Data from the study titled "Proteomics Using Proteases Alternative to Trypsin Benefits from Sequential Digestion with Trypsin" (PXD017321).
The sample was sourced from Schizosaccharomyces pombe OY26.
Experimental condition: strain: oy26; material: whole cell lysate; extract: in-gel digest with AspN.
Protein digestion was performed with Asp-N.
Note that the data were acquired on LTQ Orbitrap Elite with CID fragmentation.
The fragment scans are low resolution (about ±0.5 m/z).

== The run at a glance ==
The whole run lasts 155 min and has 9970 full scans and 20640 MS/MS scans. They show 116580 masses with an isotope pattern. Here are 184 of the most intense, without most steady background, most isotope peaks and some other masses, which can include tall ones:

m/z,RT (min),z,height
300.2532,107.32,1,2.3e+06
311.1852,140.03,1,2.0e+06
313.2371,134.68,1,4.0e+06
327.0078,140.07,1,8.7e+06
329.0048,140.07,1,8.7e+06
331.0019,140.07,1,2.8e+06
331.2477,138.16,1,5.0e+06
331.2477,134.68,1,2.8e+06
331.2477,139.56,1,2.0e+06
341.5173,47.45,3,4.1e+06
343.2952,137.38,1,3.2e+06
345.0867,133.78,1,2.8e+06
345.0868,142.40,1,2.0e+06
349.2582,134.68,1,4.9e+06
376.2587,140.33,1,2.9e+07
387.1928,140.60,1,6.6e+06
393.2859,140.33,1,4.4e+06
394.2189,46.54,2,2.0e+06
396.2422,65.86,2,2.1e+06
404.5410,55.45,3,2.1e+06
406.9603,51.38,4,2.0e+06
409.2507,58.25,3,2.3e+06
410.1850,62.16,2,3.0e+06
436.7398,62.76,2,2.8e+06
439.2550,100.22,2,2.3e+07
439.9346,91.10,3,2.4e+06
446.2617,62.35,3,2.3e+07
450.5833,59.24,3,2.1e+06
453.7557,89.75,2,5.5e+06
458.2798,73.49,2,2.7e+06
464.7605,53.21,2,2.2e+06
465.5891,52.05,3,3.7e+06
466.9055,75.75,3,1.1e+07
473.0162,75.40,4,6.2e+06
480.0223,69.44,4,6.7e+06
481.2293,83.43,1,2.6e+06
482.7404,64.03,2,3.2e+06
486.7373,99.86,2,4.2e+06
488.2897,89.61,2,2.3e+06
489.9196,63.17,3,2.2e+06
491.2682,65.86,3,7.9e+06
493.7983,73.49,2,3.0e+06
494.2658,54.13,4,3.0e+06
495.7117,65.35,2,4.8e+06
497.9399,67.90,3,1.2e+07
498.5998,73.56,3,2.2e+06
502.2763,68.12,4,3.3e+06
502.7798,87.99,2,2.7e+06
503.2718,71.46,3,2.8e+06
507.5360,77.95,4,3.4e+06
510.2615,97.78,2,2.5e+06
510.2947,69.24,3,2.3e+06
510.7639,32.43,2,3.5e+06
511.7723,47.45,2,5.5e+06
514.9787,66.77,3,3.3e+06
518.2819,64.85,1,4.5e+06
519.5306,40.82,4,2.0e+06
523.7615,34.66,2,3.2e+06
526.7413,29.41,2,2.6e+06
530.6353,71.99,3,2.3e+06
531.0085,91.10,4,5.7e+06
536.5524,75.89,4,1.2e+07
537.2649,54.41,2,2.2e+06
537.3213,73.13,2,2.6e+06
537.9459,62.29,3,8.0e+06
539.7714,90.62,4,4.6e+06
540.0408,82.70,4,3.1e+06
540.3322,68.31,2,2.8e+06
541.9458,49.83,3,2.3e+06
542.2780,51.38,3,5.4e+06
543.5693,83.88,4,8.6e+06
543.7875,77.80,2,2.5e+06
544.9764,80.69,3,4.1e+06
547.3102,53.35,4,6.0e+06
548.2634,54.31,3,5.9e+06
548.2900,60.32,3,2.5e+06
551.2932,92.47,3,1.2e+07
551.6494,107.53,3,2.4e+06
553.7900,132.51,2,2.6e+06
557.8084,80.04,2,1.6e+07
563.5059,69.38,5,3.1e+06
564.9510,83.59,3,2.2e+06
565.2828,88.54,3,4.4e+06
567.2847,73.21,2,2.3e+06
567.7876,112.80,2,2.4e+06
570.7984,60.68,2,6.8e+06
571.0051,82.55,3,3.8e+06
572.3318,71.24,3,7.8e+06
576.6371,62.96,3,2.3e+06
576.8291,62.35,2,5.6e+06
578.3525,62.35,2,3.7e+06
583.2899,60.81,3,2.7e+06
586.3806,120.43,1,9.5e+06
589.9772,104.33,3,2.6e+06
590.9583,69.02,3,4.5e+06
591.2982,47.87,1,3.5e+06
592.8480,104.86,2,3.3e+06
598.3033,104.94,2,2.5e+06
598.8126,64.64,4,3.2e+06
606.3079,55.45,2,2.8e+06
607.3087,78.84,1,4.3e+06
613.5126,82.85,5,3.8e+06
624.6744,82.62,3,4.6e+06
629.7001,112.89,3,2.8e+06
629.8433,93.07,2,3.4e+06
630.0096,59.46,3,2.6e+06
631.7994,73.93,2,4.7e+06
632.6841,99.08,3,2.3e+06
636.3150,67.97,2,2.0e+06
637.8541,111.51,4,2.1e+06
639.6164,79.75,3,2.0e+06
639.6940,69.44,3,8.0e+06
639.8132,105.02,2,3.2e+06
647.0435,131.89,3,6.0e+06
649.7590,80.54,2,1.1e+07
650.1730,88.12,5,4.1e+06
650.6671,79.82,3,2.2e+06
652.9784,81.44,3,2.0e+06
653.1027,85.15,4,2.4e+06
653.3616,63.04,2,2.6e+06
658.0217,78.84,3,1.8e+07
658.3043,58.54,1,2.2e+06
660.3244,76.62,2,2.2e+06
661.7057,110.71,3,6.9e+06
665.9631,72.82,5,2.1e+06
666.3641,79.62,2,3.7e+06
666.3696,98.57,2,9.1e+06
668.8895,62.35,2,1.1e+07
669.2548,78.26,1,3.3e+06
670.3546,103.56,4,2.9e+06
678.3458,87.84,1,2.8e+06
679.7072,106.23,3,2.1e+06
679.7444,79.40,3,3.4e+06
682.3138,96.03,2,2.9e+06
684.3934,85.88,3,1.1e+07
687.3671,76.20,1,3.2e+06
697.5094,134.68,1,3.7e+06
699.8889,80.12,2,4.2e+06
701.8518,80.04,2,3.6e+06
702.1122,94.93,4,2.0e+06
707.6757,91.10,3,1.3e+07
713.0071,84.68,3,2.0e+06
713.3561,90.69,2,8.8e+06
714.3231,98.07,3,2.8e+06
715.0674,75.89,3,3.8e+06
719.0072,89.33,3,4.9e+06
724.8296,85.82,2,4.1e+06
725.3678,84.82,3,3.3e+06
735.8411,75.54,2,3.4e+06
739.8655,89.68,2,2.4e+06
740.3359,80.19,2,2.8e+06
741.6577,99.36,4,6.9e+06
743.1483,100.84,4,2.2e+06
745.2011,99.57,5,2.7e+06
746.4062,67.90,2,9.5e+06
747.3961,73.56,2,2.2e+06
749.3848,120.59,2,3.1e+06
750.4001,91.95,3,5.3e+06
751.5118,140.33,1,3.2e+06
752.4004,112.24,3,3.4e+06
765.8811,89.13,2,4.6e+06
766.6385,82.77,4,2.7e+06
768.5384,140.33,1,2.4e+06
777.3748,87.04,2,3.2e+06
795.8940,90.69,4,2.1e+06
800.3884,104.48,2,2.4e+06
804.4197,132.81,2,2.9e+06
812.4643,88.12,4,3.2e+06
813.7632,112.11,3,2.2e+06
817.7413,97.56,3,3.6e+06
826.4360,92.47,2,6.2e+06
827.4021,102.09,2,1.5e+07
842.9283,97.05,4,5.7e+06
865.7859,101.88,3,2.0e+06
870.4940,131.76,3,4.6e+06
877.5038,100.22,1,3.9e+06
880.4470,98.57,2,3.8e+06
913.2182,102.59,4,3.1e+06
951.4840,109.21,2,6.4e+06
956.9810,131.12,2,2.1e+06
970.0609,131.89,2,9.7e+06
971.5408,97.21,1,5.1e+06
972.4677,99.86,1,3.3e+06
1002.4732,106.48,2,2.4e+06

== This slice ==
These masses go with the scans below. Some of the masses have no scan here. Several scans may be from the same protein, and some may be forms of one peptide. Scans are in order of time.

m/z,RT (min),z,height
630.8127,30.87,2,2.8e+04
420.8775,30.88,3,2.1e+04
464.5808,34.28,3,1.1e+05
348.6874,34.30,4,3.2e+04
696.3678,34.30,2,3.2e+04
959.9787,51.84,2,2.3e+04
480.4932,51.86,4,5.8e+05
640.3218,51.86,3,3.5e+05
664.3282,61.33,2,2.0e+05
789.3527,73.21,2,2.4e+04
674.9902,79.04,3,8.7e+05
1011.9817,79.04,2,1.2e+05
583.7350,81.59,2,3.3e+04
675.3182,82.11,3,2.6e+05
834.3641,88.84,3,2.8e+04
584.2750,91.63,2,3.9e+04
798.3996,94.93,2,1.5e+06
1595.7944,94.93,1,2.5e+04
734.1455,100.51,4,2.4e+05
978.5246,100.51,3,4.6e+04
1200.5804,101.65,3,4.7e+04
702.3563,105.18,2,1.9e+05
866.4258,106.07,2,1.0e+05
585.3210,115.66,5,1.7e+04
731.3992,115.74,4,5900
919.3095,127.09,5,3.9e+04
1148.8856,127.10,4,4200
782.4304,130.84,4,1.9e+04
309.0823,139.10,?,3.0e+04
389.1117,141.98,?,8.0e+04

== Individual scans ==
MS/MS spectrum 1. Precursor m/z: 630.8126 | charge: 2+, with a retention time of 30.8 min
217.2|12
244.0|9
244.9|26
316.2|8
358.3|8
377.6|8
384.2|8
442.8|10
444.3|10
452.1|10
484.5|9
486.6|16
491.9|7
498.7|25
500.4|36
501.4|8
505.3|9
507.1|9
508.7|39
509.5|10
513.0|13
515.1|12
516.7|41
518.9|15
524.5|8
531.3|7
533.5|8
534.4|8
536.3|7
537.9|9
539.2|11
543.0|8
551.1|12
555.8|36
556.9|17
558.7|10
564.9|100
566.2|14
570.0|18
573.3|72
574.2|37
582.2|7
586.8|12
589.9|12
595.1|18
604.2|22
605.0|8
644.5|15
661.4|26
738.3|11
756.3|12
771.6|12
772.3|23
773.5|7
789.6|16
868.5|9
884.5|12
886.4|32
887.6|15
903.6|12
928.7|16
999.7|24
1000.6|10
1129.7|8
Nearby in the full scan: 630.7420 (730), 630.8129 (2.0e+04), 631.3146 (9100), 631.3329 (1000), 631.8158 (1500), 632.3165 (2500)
Annotation:
* 505.3 = y5
* 661.4 = y6
* 789.6 = y7
* 903.6 = y8
* 508.7 = y9^2+
* 573.3 = y10^2+
* 358.3 = b3
* 756.3 = b6
* 928.7 = b8
* 999.7 = b9
* 500.4 = b9^2+
* 564.9 = b10^2+
* 316.2 = y3-NH3
* 644.5 = y6-NH3
* 582.2 = b5-H2O
* 217.2 = a2
* 444.3 = a4
* 1000.6 = b9 isotope
Top hit: DEINKRTAAEN, secure

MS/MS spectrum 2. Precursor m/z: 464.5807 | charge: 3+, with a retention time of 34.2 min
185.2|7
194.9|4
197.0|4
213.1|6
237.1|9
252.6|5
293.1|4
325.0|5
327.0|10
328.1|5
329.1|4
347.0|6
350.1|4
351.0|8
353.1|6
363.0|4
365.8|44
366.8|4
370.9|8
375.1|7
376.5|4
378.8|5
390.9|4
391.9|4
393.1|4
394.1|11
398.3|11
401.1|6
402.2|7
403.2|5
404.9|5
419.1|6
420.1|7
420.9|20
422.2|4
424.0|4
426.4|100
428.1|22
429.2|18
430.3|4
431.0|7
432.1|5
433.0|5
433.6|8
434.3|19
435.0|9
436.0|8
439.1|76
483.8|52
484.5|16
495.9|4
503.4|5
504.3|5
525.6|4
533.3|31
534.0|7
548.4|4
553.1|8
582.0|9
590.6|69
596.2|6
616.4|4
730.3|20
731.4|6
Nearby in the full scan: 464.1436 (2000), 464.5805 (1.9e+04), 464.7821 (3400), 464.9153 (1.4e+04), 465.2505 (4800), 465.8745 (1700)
Annotation:
* 504.3 = y5
* 730.3 = y7
* 365.8 = y7^2+
* 434.3 = y8^2+
* 483.8 = y9^2+
* 533.3 = y10^2+
* 590.6 = y11^2+
* 394.1 = y11^3+
* 426.4 = y12^3+
* 213.1 = b2
* 327.0 = b3
* 731.4 = y7 isotope
Top hit: DPNVVHPETKAKG, secure

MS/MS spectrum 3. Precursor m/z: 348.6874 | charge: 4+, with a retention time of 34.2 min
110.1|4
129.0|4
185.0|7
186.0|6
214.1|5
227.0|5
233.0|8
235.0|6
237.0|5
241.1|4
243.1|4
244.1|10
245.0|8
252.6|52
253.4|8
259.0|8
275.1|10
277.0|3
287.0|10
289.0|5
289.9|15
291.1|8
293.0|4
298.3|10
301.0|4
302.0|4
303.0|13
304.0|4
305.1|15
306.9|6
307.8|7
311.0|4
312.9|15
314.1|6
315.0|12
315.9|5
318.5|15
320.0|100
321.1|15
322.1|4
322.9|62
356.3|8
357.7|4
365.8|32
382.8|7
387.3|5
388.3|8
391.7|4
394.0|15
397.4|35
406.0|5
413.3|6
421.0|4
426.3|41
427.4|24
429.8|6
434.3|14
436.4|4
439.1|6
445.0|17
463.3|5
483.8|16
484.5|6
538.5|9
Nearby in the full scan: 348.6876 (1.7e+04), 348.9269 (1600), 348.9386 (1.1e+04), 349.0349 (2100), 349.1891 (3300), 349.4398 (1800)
The same neutral mass as scan 2, in a different charge state and at about the same time. Shared peaks include that scan's y7^2+, y8^2+ and y9^2+.
Annotation:
* 275.1 = y3
* 252.6 = y5^2+
* 365.8 = y7^2+
* 434.3 = y8^2+
* 483.8 = y9^2+
* 445.0 = b8^2+
* 322.9 = b6-H2O^2+ or y9^3+
* 426.3 = b4 or y12^3+
* 110.1 = H immonium
Top hit: DPNVVHPETKAKG, secure

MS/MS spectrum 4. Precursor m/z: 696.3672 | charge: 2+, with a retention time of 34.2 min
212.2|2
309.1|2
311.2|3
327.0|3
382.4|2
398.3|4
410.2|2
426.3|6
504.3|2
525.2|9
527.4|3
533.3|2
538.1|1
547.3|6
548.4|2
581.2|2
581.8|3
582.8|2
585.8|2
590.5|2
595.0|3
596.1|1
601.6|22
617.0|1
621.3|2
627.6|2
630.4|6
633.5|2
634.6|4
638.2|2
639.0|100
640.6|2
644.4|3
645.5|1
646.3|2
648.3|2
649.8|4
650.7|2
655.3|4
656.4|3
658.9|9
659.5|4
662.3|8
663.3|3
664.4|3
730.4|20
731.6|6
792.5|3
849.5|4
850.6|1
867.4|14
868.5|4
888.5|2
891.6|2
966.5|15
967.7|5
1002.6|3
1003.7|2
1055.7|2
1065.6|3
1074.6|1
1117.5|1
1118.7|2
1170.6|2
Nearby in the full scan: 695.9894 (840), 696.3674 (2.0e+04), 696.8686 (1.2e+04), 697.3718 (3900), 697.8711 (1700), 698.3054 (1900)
The same neutral mass as scan 2, in a different charge state and at about the same time. Shared peaks include scan 2's b3, y5, y7, y10^2+ and y11^2+.
Annotation:
* 504.3 = y5
* 730.4 = y7
* 867.4 = y8
* 966.5 = y9
* 1065.6 = y10
* 533.3 = y10^2+
* 590.5 = y11^2+
* 639.0 = y12^2+
* 327.0 = b3
* 525.2 = b5
* 662.3 = b6
* 1117.5 = b10
* 658.9 = b12^2+
* 849.5 = y8-H2O
* 644.4 = b6-H2O
* 398.3 = a4
* 645.5 = b6-H2O isotope
* 663.3 = b6 isotope
* 731.6 = y7 isotope
* 850.6 = y8-H2O isotope
* 868.5 = y8 isotope
* 967.7 = y9 isotope
Top hit: DPNVVHPETKAKG, secure

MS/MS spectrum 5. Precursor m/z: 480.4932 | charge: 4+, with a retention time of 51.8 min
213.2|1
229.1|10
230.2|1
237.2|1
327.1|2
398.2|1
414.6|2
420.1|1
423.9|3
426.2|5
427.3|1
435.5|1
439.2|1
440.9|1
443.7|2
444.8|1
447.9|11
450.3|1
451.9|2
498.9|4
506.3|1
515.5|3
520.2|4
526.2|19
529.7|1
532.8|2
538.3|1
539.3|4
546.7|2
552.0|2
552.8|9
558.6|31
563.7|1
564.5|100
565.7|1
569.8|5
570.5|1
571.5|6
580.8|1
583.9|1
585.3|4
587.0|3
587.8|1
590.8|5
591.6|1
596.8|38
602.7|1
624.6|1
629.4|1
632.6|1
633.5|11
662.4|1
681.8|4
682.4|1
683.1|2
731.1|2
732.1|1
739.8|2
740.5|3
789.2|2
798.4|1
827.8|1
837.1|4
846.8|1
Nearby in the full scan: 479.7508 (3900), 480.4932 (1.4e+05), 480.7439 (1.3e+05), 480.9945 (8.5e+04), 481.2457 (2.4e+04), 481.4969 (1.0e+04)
Annotation:
* 229.1 = y2
* 569.8 = y16^3+
* 426.2 = b4
* 564.5 = b16^3+
* 596.8 = b17^3+
* 585.3 = y6-H2O
* 526.2 = b15^3+ or y15-NH3^3+
* 427.3 = b4 isotope
Top hit: DPNVVHPETKAKGDSDPL, secure

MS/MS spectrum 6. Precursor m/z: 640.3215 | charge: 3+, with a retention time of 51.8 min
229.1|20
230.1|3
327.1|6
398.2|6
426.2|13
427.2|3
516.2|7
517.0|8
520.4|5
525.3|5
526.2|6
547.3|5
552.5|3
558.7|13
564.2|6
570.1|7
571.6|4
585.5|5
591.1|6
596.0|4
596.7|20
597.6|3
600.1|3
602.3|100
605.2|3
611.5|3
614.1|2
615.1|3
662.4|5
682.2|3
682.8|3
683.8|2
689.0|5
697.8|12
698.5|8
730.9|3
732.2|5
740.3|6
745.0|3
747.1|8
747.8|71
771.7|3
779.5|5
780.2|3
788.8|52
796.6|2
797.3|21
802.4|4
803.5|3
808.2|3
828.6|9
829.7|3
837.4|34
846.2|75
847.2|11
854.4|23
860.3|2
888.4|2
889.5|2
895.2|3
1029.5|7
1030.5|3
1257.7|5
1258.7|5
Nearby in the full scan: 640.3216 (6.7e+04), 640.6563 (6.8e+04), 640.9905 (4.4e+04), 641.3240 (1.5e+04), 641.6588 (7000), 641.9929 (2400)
Compared with scan 3, the neutral mass is about 527.22 Da heavier. Shifted by that mass, divided by the ion's charge: scan 3's y3 to 802.4 (y8 here), y5^2+ to 516.2 (y10^2+ here), y8^2+ to 697.8 (y13^2+ here), y9^2+ to 747.8 (y14^2+ here).
Annotation:
* 229.1 = y2
* 802.4 = y8
* 516.2 = y10^2+
* 1257.7 = y12
* 697.8 = y13^2+
* 747.8 = y14^2+
* 797.3 = y15^2+
* 854.4 = y16^2+
* 602.3 = y17^3+
* 327.1 = b3
* 426.2 = b4
* 525.3 = b5
* 662.4 = b6
* 888.4 = b8
* 745.0 = b14^2+
* 788.8 = b15^2+
* 846.2 = b16^2+
* 596.7 = b17^3+ or y17-NH3^3+
* 837.4 = b16-H2O^2+ or b16-NH3^2+
* 427.2 = b4 isotope
Top hit: DPNVVHPETKAKGDSDPL, secure

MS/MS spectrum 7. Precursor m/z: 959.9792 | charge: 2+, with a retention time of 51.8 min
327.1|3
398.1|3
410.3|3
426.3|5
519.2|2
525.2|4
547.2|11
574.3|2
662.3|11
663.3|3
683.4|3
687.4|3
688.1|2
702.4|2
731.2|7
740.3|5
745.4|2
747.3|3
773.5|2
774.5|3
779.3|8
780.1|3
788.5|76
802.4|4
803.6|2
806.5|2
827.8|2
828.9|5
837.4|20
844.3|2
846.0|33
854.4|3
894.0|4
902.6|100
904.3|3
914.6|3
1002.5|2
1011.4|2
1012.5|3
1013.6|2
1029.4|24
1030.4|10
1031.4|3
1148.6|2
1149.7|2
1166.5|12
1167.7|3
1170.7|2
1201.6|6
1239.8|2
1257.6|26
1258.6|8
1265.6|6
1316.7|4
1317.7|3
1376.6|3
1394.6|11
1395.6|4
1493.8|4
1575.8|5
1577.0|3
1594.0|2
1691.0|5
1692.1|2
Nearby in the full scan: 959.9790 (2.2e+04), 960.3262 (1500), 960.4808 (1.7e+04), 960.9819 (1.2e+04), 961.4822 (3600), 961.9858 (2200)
The same neutral mass as scan 6, at another charge and at about the same time. Recurring here: scan 6's b3, b4, b5, b6, b15^2+, b16^2+, y8 and y12.
Annotation:
* 802.4 = y8
* 1257.6 = y12
* 1394.6 = y13
* 1493.8 = y14
* 902.6 = y17^2+
* 327.1 = b3
* 426.3 = b4
* 525.2 = b5
* 662.3 = b6
* 1316.7 = b12
* 788.5 = b15^2+
* 846.0 = b16^2+
* 1376.6 = y13-H2O
* 1170.7 = b11-H2O
* 398.1 = a4
* 663.3 = b6 isotope
* 803.6 = y8 isotope
* 1258.6 = y12 isotope
* 1317.7 = b12 isotope
* 1395.6 = y13 isotope
Top hit: DPNVVHPETKAKGDSDPL, secure

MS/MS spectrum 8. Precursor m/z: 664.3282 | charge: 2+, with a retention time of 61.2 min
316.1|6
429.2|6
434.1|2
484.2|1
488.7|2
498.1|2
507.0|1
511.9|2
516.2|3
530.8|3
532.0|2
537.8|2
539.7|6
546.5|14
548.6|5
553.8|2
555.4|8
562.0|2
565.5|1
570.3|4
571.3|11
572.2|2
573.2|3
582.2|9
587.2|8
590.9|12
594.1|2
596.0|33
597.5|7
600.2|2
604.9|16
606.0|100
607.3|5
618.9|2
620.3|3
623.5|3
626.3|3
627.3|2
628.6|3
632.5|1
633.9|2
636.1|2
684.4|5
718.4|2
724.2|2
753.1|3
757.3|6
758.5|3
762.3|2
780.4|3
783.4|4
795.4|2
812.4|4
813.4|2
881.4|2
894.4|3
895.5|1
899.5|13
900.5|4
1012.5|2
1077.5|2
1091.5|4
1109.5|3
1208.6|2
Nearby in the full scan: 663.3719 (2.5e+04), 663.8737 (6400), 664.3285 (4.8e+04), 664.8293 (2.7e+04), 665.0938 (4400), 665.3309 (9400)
Annotation:
* 434.1 = y4
* 571.3 = y5
* 684.4 = y6
* 812.4 = y7
* 899.5 = y8
* 1012.5 = y9
* 316.1 = b3
* 429.2 = b4
* 516.2 = b5
* 757.3 = b7
* 894.4 = b8
* 1109.5 = b10
* 1208.6 = b11
* 604.9 = b11^2+
* 881.4 = y8-H2O
* 626.3 = b6-H2O
* 1091.5 = b10-H2O
* 596.0 = b11-H2O^2+
* 572.2 = y5 isotope
* 758.5 = b7 isotope
* 813.4 = y7 isotope
* 895.5 = b8 isotope
* 900.5 = y8 isotope
Top hit: DAEISQIHQSVT, secure

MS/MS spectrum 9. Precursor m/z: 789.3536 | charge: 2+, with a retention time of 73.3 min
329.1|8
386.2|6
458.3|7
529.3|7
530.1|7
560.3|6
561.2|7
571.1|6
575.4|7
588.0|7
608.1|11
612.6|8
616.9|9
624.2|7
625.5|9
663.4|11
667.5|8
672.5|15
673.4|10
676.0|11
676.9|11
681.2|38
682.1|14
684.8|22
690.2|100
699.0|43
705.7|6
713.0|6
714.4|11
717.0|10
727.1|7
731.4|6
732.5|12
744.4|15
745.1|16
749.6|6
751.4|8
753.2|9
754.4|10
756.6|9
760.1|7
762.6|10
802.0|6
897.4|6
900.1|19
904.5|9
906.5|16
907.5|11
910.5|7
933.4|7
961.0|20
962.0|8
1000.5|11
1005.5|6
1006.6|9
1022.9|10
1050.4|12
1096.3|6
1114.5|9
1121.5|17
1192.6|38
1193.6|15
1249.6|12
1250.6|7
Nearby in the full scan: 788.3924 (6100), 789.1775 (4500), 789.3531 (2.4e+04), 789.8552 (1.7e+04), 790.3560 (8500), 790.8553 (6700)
Annotation:
* 329.1 = y2
* 1000.5 = y9
* 1114.5 = y10
* 1050.4 = b9
* 1121.5 = b10
* 1192.6 = b11
* 1249.6 = b12
* 625.5 = b12^2+
* 699.0 = b13^2+
* 754.4 = y7-NH3
* 560.3 = b5-H2O
* 561.2 = b5-NH3
* 1193.6 = b11 isotope
* 1250.6 = b12 isotope
Top hit: DNSFNTQSRAAGFY, secure

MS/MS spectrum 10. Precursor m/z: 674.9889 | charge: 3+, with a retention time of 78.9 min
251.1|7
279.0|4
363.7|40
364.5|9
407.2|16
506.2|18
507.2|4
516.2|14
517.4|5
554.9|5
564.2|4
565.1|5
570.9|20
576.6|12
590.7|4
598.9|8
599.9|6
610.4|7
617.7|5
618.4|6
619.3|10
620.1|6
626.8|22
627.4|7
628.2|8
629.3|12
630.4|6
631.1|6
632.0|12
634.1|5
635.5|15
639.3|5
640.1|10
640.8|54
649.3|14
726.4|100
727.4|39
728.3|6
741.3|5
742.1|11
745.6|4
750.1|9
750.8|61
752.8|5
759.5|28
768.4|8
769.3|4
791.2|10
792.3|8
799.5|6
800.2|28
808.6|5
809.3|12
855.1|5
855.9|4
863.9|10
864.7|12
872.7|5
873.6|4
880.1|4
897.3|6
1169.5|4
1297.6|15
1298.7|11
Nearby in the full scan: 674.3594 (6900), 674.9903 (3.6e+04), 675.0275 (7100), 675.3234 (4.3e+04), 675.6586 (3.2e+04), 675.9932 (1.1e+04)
Annotation:
* 516.2 = y4
* 629.3 = y5
* 726.4 = y6
* 363.7 = y6^2+
* 628.2 = y11^2+
* 759.5 = y13^2+
* 279.0 = b2
* 407.2 = b3
* 506.2 = b4
* 768.4 = b6
* 897.3 = b7
* 598.9 = b10^2+
* 1297.6 = b11
* 649.3 = b11^2+
* 554.9 = y10-H2O^2+
* 619.3 = y11-H2O^2+
* 251.1 = a2
* 750.8 = y13-NH3^2+ or y13-H2O^2+
* 809.3 = y14^2+ or y7-H2O
* 507.2 = b4 isotope
* 630.4 = y5 isotope
* 727.4 = y6 isotope
* 769.3 = b6 isotope
* 1298.7 = b11 isotope
Top hit: DYQVYVEKNGTPISSWH, secure

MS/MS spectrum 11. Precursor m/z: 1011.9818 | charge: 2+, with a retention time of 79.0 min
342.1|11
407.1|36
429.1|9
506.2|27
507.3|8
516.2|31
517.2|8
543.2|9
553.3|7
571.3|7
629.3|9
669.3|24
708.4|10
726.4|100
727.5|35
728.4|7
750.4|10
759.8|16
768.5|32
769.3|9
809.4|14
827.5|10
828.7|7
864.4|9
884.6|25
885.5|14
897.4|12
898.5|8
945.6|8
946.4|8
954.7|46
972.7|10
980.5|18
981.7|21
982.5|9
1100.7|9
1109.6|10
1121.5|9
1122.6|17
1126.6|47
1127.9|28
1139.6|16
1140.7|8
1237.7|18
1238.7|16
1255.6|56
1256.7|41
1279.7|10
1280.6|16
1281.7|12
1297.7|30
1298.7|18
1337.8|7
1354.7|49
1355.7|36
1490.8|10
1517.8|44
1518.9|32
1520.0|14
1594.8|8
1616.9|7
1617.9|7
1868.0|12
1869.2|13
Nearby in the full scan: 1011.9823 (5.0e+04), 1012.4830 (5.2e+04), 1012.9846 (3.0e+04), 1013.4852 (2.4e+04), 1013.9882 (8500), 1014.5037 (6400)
Same neutral mass as scan 10, in a different charge state and at about the same time. Shared peaks include that scan's b3, b4, b6, b7, b11, y4, y5 and y6.
Annotation:
* 342.1 = y2
* 429.1 = y3
* 516.2 = y4
* 629.3 = y5
* 726.4 = y6
* 827.5 = y7
* 884.6 = y8
* 1126.6 = y10
* 1255.6 = y11
* 1354.7 = y12
* 1517.8 = y13
* 1616.9 = y14
* 954.7 = y16^2+
* 407.1 = b3
* 506.2 = b4
* 669.3 = b5
* 768.5 = b6
* 897.4 = b7
* 1139.6 = b9
* 1297.7 = b11
* 1594.8 = b14
* 1868.0 = b16
* 708.4 = y6-H2O
* 980.5 = y9-H2O
* 1109.6 = y10-NH3
* 1237.7 = y11-H2O
* 1337.8 = y12-NH3
* 945.6 = y16-H2O^2+
* 750.4 = b6-H2O
* 1121.5 = b9-H2O
* 1122.6 = b9-NH3
* 1280.6 = b11-NH3
* 1490.8 = b13-NH3
* 809.4 = y7-H2O or y14^2+
* 507.3 = b4 isotope
* 517.2 = y4 isotope
* 727.5 = y6 isotope
* 769.3 = b6 isotope
* 885.5 = y8 isotope
* 898.5 = b7 isotope
* 1140.7 = b9 isotope
* 1238.7 = y11-H2O isotope
* 1256.7 = y11 isotope
* 1281.7 = b11-NH3 isotope
* 1298.7 = b11 isotope
* 1355.7 = y12 isotope
* 1518.9 = y13 isotope
* 1617.9 = y14 isotope
Top hit: DYQVYVEKNGTPISSWH, secure

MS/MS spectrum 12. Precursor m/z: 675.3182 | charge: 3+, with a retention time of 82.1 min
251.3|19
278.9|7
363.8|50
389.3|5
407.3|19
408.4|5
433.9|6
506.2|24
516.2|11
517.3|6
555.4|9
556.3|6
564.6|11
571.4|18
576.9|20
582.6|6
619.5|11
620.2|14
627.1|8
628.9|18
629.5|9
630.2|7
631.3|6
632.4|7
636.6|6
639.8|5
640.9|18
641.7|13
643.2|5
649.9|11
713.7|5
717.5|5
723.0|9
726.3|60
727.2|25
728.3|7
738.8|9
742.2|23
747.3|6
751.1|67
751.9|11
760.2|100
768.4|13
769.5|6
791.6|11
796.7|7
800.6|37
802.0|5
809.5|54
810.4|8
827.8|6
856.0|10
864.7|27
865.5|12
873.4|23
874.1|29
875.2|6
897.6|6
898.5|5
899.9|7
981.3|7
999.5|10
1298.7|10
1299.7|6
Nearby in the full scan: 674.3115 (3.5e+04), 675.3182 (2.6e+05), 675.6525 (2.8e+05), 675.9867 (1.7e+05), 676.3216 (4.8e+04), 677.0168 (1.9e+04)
Compared with scan 11, the neutral mass is about 0.98 Da heavier. The peaks in common include scan 11's b3, b4, b6, y4 and y6.
Annotation:
* 516.2 = y4
* 726.3 = y6
* 363.8 = y6^2+
* 999.5 = y9
* 564.6 = y10^2+
* 628.9 = y11^2+
* 760.2 = y13^2+
* 809.5 = y14^2+
* 873.4 = y15^2+
* 407.3 = b3
* 506.2 = b4
* 768.4 = b6
* 1298.7 = b11
* 649.9 = b11^2+
* 555.4 = y10-H2O^2+
* 800.6 = y14-H2O^2+
* 640.9 = b11-H2O^2+
* 408.4 = b3 isotope
* 727.2 = y6 isotope
* 769.5 = b6 isotope
* 1299.7 = b11 isotope
Top hit: DYQVYVEKN[+0.9840]GTPISSWH, probable

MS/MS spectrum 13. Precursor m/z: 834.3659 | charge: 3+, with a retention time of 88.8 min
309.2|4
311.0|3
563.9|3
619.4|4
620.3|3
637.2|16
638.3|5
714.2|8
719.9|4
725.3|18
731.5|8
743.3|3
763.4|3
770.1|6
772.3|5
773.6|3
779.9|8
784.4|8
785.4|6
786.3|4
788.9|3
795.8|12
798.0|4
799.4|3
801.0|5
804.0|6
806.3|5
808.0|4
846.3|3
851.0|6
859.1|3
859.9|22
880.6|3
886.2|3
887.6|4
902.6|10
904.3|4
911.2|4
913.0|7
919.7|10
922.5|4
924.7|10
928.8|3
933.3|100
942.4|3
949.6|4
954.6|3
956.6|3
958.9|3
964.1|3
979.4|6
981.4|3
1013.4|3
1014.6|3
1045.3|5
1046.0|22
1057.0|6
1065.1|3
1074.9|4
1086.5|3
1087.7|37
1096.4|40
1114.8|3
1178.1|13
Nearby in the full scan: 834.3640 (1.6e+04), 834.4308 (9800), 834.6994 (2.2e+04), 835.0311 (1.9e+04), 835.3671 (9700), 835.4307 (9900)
Annotation:
* 311.0 = y2
* 637.2 = y5
* 784.4 = y6
* 1013.4 = b8
* 795.8 = b12^2+
* 933.3 = b15^2+
* 981.4 = b16^2+
* 1096.4 = b18^2+
* 619.4 = y5-H2O
* 924.7 = b15-NH3^2+
* 725.3 = b18-H2O^3+ or b18-NH3^3+
* 785.4 = y6 isotope
Top hit: NC[+57.0215]FPHHGYIWNYGAFPQTYE, probable

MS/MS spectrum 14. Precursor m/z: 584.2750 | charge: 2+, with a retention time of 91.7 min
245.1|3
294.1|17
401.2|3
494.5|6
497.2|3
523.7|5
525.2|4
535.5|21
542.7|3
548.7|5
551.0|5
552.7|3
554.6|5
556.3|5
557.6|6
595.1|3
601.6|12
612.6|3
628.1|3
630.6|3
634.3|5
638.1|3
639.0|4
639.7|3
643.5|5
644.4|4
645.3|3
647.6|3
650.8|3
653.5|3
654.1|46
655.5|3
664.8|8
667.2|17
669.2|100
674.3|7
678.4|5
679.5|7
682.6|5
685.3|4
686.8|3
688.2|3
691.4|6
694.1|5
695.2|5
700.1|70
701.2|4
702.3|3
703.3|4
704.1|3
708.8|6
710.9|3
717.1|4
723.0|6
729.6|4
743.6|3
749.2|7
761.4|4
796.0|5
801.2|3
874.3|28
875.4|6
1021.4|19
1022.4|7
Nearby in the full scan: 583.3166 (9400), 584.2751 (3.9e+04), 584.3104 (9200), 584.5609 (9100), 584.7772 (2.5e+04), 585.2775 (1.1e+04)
Annotation:
* 294.1 = y2
* 245.1 = b2
* 401.2 = b3
* 674.3 = b5
* 761.4 = b6
* 874.3 = b7
* 1021.4 = b8
* 749.2 = y6-H2O
* 875.4 = b7 isotope
* 1022.4 = b8 isotope
Top hit: DERWSSIFQ, probable

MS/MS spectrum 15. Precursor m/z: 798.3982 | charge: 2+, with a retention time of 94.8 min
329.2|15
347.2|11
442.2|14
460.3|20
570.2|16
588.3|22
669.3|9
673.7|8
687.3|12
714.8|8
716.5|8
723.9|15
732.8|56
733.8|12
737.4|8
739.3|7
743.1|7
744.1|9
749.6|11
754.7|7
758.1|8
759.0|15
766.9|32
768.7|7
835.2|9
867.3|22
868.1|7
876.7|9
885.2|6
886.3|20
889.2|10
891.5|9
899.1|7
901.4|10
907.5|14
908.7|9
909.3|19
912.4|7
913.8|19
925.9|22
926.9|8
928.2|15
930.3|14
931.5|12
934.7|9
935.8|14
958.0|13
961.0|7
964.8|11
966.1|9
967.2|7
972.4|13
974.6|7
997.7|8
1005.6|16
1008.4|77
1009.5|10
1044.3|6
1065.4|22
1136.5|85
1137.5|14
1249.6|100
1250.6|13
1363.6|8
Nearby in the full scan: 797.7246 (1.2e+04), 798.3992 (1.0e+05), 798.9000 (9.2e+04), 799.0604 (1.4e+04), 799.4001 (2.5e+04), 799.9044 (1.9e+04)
Annotation:
* 347.2 = y3
* 460.3 = y4
* 588.3 = y6
* 687.3 = y7
* 972.4 = y9
* 909.3 = b7
* 1008.4 = b8
* 1065.4 = b9
* 1136.5 = b10
* 1249.6 = b11
* 1363.6 = b12
* 732.8 = b13^2+
* 669.3 = y7-H2O or y12^2+
* 1009.5 = b8 isotope
* 1137.5 = b10 isotope
* 1250.6 = b11 isotope
Top hit: [+42.0106]-SEYTTREVGALNTL, secure

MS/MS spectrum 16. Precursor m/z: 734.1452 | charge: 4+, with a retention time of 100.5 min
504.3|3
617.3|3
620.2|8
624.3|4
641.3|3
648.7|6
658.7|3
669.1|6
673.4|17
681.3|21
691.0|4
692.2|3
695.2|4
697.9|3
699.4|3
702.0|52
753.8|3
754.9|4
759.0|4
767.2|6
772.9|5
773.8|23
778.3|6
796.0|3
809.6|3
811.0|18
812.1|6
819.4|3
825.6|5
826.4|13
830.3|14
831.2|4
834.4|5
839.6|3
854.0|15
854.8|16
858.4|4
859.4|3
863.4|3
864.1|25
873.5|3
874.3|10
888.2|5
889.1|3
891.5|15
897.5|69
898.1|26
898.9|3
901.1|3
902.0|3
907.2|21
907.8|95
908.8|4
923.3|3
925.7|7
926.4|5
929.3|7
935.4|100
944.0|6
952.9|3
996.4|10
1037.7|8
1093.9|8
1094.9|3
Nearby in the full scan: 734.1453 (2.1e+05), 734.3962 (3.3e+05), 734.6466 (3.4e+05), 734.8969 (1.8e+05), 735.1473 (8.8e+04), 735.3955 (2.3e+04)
Annotation:
* 811.0 = y23^3+
* 854.0 = y24^3+
* 907.2 = y25^3+
* 504.3 = b4
* 617.3 = b5
* 874.3 = b8
* 996.4 = b18^2+
* 897.5 = b25^3+
Top hit: DVC[+57.0215]EIGEARGYTGQVKQVKVLGVMALL, probable

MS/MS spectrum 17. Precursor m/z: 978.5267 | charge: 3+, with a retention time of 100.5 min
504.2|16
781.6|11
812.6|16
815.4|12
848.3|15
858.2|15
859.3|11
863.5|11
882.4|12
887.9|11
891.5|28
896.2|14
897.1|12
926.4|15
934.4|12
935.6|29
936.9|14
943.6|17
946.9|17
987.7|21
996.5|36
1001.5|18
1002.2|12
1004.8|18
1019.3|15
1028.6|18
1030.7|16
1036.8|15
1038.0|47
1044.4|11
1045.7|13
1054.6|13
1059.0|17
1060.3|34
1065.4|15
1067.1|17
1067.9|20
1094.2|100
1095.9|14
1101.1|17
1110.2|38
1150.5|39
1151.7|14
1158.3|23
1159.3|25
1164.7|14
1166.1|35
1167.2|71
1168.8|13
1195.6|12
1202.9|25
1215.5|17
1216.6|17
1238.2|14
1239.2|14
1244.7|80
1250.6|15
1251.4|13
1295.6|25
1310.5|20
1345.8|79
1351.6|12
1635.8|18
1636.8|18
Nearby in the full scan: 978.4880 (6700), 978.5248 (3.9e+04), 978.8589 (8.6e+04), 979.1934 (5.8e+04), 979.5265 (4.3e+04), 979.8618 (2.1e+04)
Annotation:
* 815.4 = y8
* 943.6 = y9
* 1159.3 = y22^2+
* 504.2 = b4
* 1250.6 = b11
* 1351.6 = b12
* 1635.8 = b15
* 882.4 = b16^2+
* 946.9 = b17^2+
* 1060.3 = b19^2+
* 1166.1 = b21^2+
* 1244.7 = b23^2+
* 1030.7 = y19^2+ or b9
* 1251.4 = b11 isotope
* 1636.8 = b15 isotope
Top hit: DVC[+57.0215]EIGEARGYTGQVKQVKVLGVMALL, probable

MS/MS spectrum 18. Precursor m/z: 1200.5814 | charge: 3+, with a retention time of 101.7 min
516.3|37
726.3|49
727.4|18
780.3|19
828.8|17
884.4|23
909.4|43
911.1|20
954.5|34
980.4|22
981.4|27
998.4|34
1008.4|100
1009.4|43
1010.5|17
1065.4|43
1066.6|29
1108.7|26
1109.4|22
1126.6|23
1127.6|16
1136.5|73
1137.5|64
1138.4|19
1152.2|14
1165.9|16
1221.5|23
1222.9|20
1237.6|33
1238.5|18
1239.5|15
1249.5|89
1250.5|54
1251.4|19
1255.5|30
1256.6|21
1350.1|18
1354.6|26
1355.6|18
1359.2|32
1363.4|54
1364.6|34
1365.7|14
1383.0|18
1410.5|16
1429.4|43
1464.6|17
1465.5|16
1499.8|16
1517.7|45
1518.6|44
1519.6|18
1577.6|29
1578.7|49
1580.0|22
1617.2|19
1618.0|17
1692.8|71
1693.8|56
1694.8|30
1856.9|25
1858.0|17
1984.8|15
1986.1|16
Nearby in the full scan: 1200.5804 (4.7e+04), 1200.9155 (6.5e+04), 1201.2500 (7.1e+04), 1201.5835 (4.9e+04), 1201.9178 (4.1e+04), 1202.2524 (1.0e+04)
Against scan 15, the neutral mass is about 2003.94 Da heavier. The peaks in common include scan 15's b7, b8, b9, b10 and b11.
Annotation:
* 516.3 = y4
* 726.3 = y6
* 884.4 = y8
* 998.4 = y9
* 1126.6 = y10
* 1255.5 = y11
* 1354.6 = y12
* 1517.7 = y13
* 954.5 = y16^2+
* 1410.5 = y25^2+
* 780.3 = b6
* 909.4 = b7
* 1008.4 = b8
* 1065.4 = b9
* 1136.5 = b10
* 1249.5 = b11
* 1464.6 = b13
* 1692.8 = b15
* 1237.6 = b21^2+
* 980.4 = y9-H2O
* 981.4 = y9-NH3
* 1499.8 = y13-H2O
* 1221.5 = a11
* 1350.1 = b23-NH3^2+ or b23-H2O^2+
* 727.4 = y6 isotope
* 1009.4 = b8 isotope
* 1066.6 = b9 isotope
* 1127.6 = y10 isotope
* 1137.5 = b10 isotope
* 1250.5 = b11 isotope
* 1256.6 = y11 isotope
* 1355.6 = y12 isotope
* 1465.5 = b13 isotope
* 1518.6 = y13 isotope
* 1693.8 = b15 isotope
Top hit: [+42.0106]-SEYTTREVGALNTLDYQVYVEKNGTPISSWH, secure

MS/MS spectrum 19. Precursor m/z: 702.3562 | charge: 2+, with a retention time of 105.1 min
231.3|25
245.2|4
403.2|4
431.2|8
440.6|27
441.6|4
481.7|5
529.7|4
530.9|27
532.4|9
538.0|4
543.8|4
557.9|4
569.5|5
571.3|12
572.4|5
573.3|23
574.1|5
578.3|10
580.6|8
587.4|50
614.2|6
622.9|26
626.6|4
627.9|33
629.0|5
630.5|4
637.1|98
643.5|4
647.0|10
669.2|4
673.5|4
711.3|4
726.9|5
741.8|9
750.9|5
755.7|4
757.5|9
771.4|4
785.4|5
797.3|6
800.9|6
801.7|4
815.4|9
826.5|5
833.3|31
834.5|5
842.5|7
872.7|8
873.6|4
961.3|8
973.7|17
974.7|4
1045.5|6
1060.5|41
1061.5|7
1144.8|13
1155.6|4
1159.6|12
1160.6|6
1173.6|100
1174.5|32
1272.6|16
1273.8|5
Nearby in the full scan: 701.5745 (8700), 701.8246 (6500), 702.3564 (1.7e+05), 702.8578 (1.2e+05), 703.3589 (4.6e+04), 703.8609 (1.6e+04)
Annotation:
* 231.3 = y2
* 757.5 = y6
* 872.7 = y7
* 973.7 = y8
* 1159.6 = y10
* 245.2 = b2
* 431.2 = b4
* 532.4 = b5
* 833.3 = b7
* 961.3 = b8
* 1060.5 = b9
* 530.9 = b9^2+
* 1173.6 = b10
* 587.4 = b10^2+
* 1272.6 = b11
* 637.1 = b11^2+
* 815.4 = b7-H2O
* 1155.6 = b10-H2O
* 578.3 = b10-H2O^2+
* 403.2 = a4
* 571.3 = y5 or y10-H2O^2+
* 834.5 = b7 isotope
* 873.6 = y7 isotope
* 974.7 = y8 isotope
* 1061.5 = b9 isotope
* 1160.6 = y10 isotope
* 1174.5 = b10 isotope
* 1273.8 = b11 isotope
Top hit: DEGETDWKVIVI, secure

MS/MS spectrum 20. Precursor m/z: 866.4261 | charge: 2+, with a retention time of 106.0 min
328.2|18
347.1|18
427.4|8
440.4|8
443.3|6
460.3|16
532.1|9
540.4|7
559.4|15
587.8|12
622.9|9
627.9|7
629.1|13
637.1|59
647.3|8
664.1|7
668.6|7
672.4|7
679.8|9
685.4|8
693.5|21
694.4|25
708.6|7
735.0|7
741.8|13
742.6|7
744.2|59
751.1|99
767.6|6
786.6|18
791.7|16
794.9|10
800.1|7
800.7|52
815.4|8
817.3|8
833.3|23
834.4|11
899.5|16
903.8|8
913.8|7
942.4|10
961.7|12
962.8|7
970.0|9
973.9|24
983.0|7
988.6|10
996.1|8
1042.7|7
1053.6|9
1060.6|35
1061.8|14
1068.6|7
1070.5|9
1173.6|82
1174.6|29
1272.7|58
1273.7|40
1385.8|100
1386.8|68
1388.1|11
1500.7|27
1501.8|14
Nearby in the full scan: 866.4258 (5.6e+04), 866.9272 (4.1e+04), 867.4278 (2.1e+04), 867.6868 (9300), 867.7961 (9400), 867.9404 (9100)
Against scan 19, the neutral mass is about 328.14 Da heavier. Recurring here: that scan's b5, b7, b9, b10, b11 and b11^2+. Shifted by that mass, divided by the ion's charge: scan 19's b10^2+ to 751.1 (b13^2+ here), y2 to 559.4 (y5 here).
Annotation:
* 347.1 = y3
* 460.3 = y4
* 559.4 = y5
* 672.4 = y6
* 899.5 = y8
* 532.1 = b5
* 647.3 = b6
* 833.3 = b7
* 1060.6 = b9
* 1173.6 = b10
* 1272.7 = b11
* 637.1 = b11^2+
* 1385.8 = b12
* 693.5 = b12^2+
* 1500.7 = b13
* 751.1 = b13^2+
* 800.7 = b14^2+
* 443.3 = y4-NH3
* 1068.6 = y9-NH3
* 800.1 = y14-H2O^2+
* 629.1 = b6-H2O
* 815.4 = b7-H2O
* 834.4 = b7 isotope
* 1174.6 = b10 isotope
* 1273.7 = b11 isotope
* 1386.8 = b12 isotope
* 1501.8 = b13 isotope
Top hit: DEGETDWKVIVIDVN, secure

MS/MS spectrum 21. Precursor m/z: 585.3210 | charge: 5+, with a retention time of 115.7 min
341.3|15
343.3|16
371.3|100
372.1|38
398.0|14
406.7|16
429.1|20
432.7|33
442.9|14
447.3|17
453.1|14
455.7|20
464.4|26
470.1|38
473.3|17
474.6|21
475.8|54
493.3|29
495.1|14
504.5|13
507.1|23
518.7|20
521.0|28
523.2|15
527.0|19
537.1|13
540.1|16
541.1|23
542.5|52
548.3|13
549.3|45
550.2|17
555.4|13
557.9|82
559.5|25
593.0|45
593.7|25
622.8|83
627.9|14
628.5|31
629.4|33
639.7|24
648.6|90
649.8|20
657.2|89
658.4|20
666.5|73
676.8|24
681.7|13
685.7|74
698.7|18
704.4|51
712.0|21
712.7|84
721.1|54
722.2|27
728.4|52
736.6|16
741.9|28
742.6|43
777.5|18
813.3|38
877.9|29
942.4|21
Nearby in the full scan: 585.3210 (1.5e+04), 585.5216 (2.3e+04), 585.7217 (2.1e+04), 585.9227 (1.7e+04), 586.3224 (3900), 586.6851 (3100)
Annotation:
* 628.5 = y5
* 593.0 = y10^2+
* 721.1 = y12^2+
* 777.5 = y13^2+
* 813.3 = y14^2+
* 542.5 = y14^3+
* 942.4 = y16^2+
* 343.3 = b3
* 406.7 = b7^2+
* 464.4 = b8^2+
* 521.0 = b9^2+
* 685.7 = b12^2+
* 741.9 = b13^2+
Top hit: DARNKLNDLEEALQQAKEDLARLLR, secure

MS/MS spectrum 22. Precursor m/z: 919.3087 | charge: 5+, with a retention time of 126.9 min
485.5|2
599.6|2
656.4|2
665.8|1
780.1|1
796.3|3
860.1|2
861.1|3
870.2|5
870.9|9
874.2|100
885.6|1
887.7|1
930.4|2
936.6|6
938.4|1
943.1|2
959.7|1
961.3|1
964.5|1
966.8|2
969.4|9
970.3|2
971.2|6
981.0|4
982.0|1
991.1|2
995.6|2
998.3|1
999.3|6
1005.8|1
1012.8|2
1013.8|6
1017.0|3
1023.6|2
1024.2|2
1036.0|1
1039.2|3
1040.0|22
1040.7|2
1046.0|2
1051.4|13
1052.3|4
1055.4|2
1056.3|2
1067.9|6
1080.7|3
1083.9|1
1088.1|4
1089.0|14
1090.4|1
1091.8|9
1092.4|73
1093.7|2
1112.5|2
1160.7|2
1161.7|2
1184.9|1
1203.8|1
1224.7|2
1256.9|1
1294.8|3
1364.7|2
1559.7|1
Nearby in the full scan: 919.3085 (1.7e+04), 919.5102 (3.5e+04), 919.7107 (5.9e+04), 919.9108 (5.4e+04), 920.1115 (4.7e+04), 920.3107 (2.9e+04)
Annotation:
* 1051.4 = y27^3+
* 1089.0 = y28^3+
* 995.6 = y9-H2O
* 969.4 = b9-H2O or y25^3+
Top hit: DIPLYANAEKTILNMVVEIPRWTQAKLEITKEATLNPIKQ, probable

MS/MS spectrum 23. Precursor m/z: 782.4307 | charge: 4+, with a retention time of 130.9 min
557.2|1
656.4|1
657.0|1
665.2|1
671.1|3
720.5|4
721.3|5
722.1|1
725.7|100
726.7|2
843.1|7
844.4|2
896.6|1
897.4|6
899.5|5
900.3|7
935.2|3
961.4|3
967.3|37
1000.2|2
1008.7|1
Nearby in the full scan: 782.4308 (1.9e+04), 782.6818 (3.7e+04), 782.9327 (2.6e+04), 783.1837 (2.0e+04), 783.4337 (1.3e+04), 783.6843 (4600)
Annotation:
* 671.1 = y11^2+
* 720.5 = y12^2+
* 843.1 = y14^2+
* 899.5 = y15^2+
* 967.3 = y25^3+
Top hit: DIPLYANAEKTILNMVVEIPRWTQAKL, probable

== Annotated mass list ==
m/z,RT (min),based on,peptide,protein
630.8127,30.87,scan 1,DEINKRTAAEN,"KRT2 of Homo sapiens (or a close relative), a contaminant"
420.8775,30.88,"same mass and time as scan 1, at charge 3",DEINKRTAAEN,"KRT2 of Homo sapiens (or a close relative), a contaminant"
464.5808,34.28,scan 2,DPNVVHPETKAKG,ppa1
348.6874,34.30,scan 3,DPNVVHPETKAKG,ppa1
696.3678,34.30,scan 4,DPNVVHPETKAKG,ppa1
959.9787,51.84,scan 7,DPNVVHPETKAKGDSDPL,ppa1
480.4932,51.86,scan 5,DPNVVHPETKAKGDSDPL,ppa1
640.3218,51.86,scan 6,DPNVVHPETKAKGDSDPL,ppa1
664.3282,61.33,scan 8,DAEISQIHQSVT,"KRT2 of Homo sapiens (or a close relative), a contaminant"
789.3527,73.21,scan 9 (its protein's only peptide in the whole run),DNSFNTQSRAAGFY,yip1 (rests on one peptide)
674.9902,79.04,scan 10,DYQVYVEKNGTPISSWH,ppa1
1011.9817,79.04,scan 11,DYQVYVEKNGTPISSWH,ppa1
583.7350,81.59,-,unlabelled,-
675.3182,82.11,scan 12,DYQVYVEKN[+0.9840]GTPISSWH,ppa1
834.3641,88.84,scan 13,NC[+57.0215]FPHHGYIWNYGAFPQTYE,ppa1
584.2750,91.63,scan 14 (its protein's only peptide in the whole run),DERWSSIFQ,vps35 (rests on one peptide)
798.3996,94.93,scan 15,[+42.0106]-SEYTTREVGALNTL,ppa1
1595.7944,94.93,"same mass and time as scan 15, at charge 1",[+42.0106]-SEYTTREVGALNTL,ppa1
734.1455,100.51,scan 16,DVC[+57.0215]EIGEARGYTGQVKQVKVLGVMALL,ppa1
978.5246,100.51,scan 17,DVC[+57.0215]EIGEARGYTGQVKQVKVLGVMALL,ppa1
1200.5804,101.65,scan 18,[+42.0106]-SEYTTREVGALNTLDYQVYVEKNGTPISSWH,ppa1
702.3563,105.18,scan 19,DEGETDWKVIVI,ppa1
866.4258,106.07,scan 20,DEGETDWKVIVIDVN,ppa1
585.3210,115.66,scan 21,DARNKLNDLEEALQQAKEDLARLLR,"KRT2 of Homo sapiens (or a close relative), a contaminant"
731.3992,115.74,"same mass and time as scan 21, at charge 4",DARNKLNDLEEALQQAKEDLARLLR,"KRT2 of Homo sapiens (or a close relative), a contaminant"
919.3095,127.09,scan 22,DIPLYANAEKTILNMVVEIPRWTQAKLEITKEATLNPIKQ,ppa1
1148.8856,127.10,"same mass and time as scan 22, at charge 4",DIPLYANAEKTILNMVVEIPRWTQAKLEITKEATLNPIKQ,ppa1
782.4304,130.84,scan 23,DIPLYANAEKTILNMVVEIPRWTQAKL,ppa1
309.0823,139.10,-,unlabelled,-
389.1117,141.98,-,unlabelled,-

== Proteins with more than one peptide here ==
- Scans 1, 8 and 21: 3 peptides of Keratin, type II cytoskeletal 2 epidermal (KRT2, P35908, Homo sapiens), a common contaminant. These scans cover residues 270-280, 318-329 and 437-461 of its 639 residues.
- Scans 2, 3, 4, 5, 6, 7, 10, 11, 12, 13, 15, 16, 17, 18, 19, 20, 22 and 23: 11 peptides of Inorganic pyrophosphatase (ppa1, P19117). These scans cover residues 2-72 and 84-163 of its 289 residues.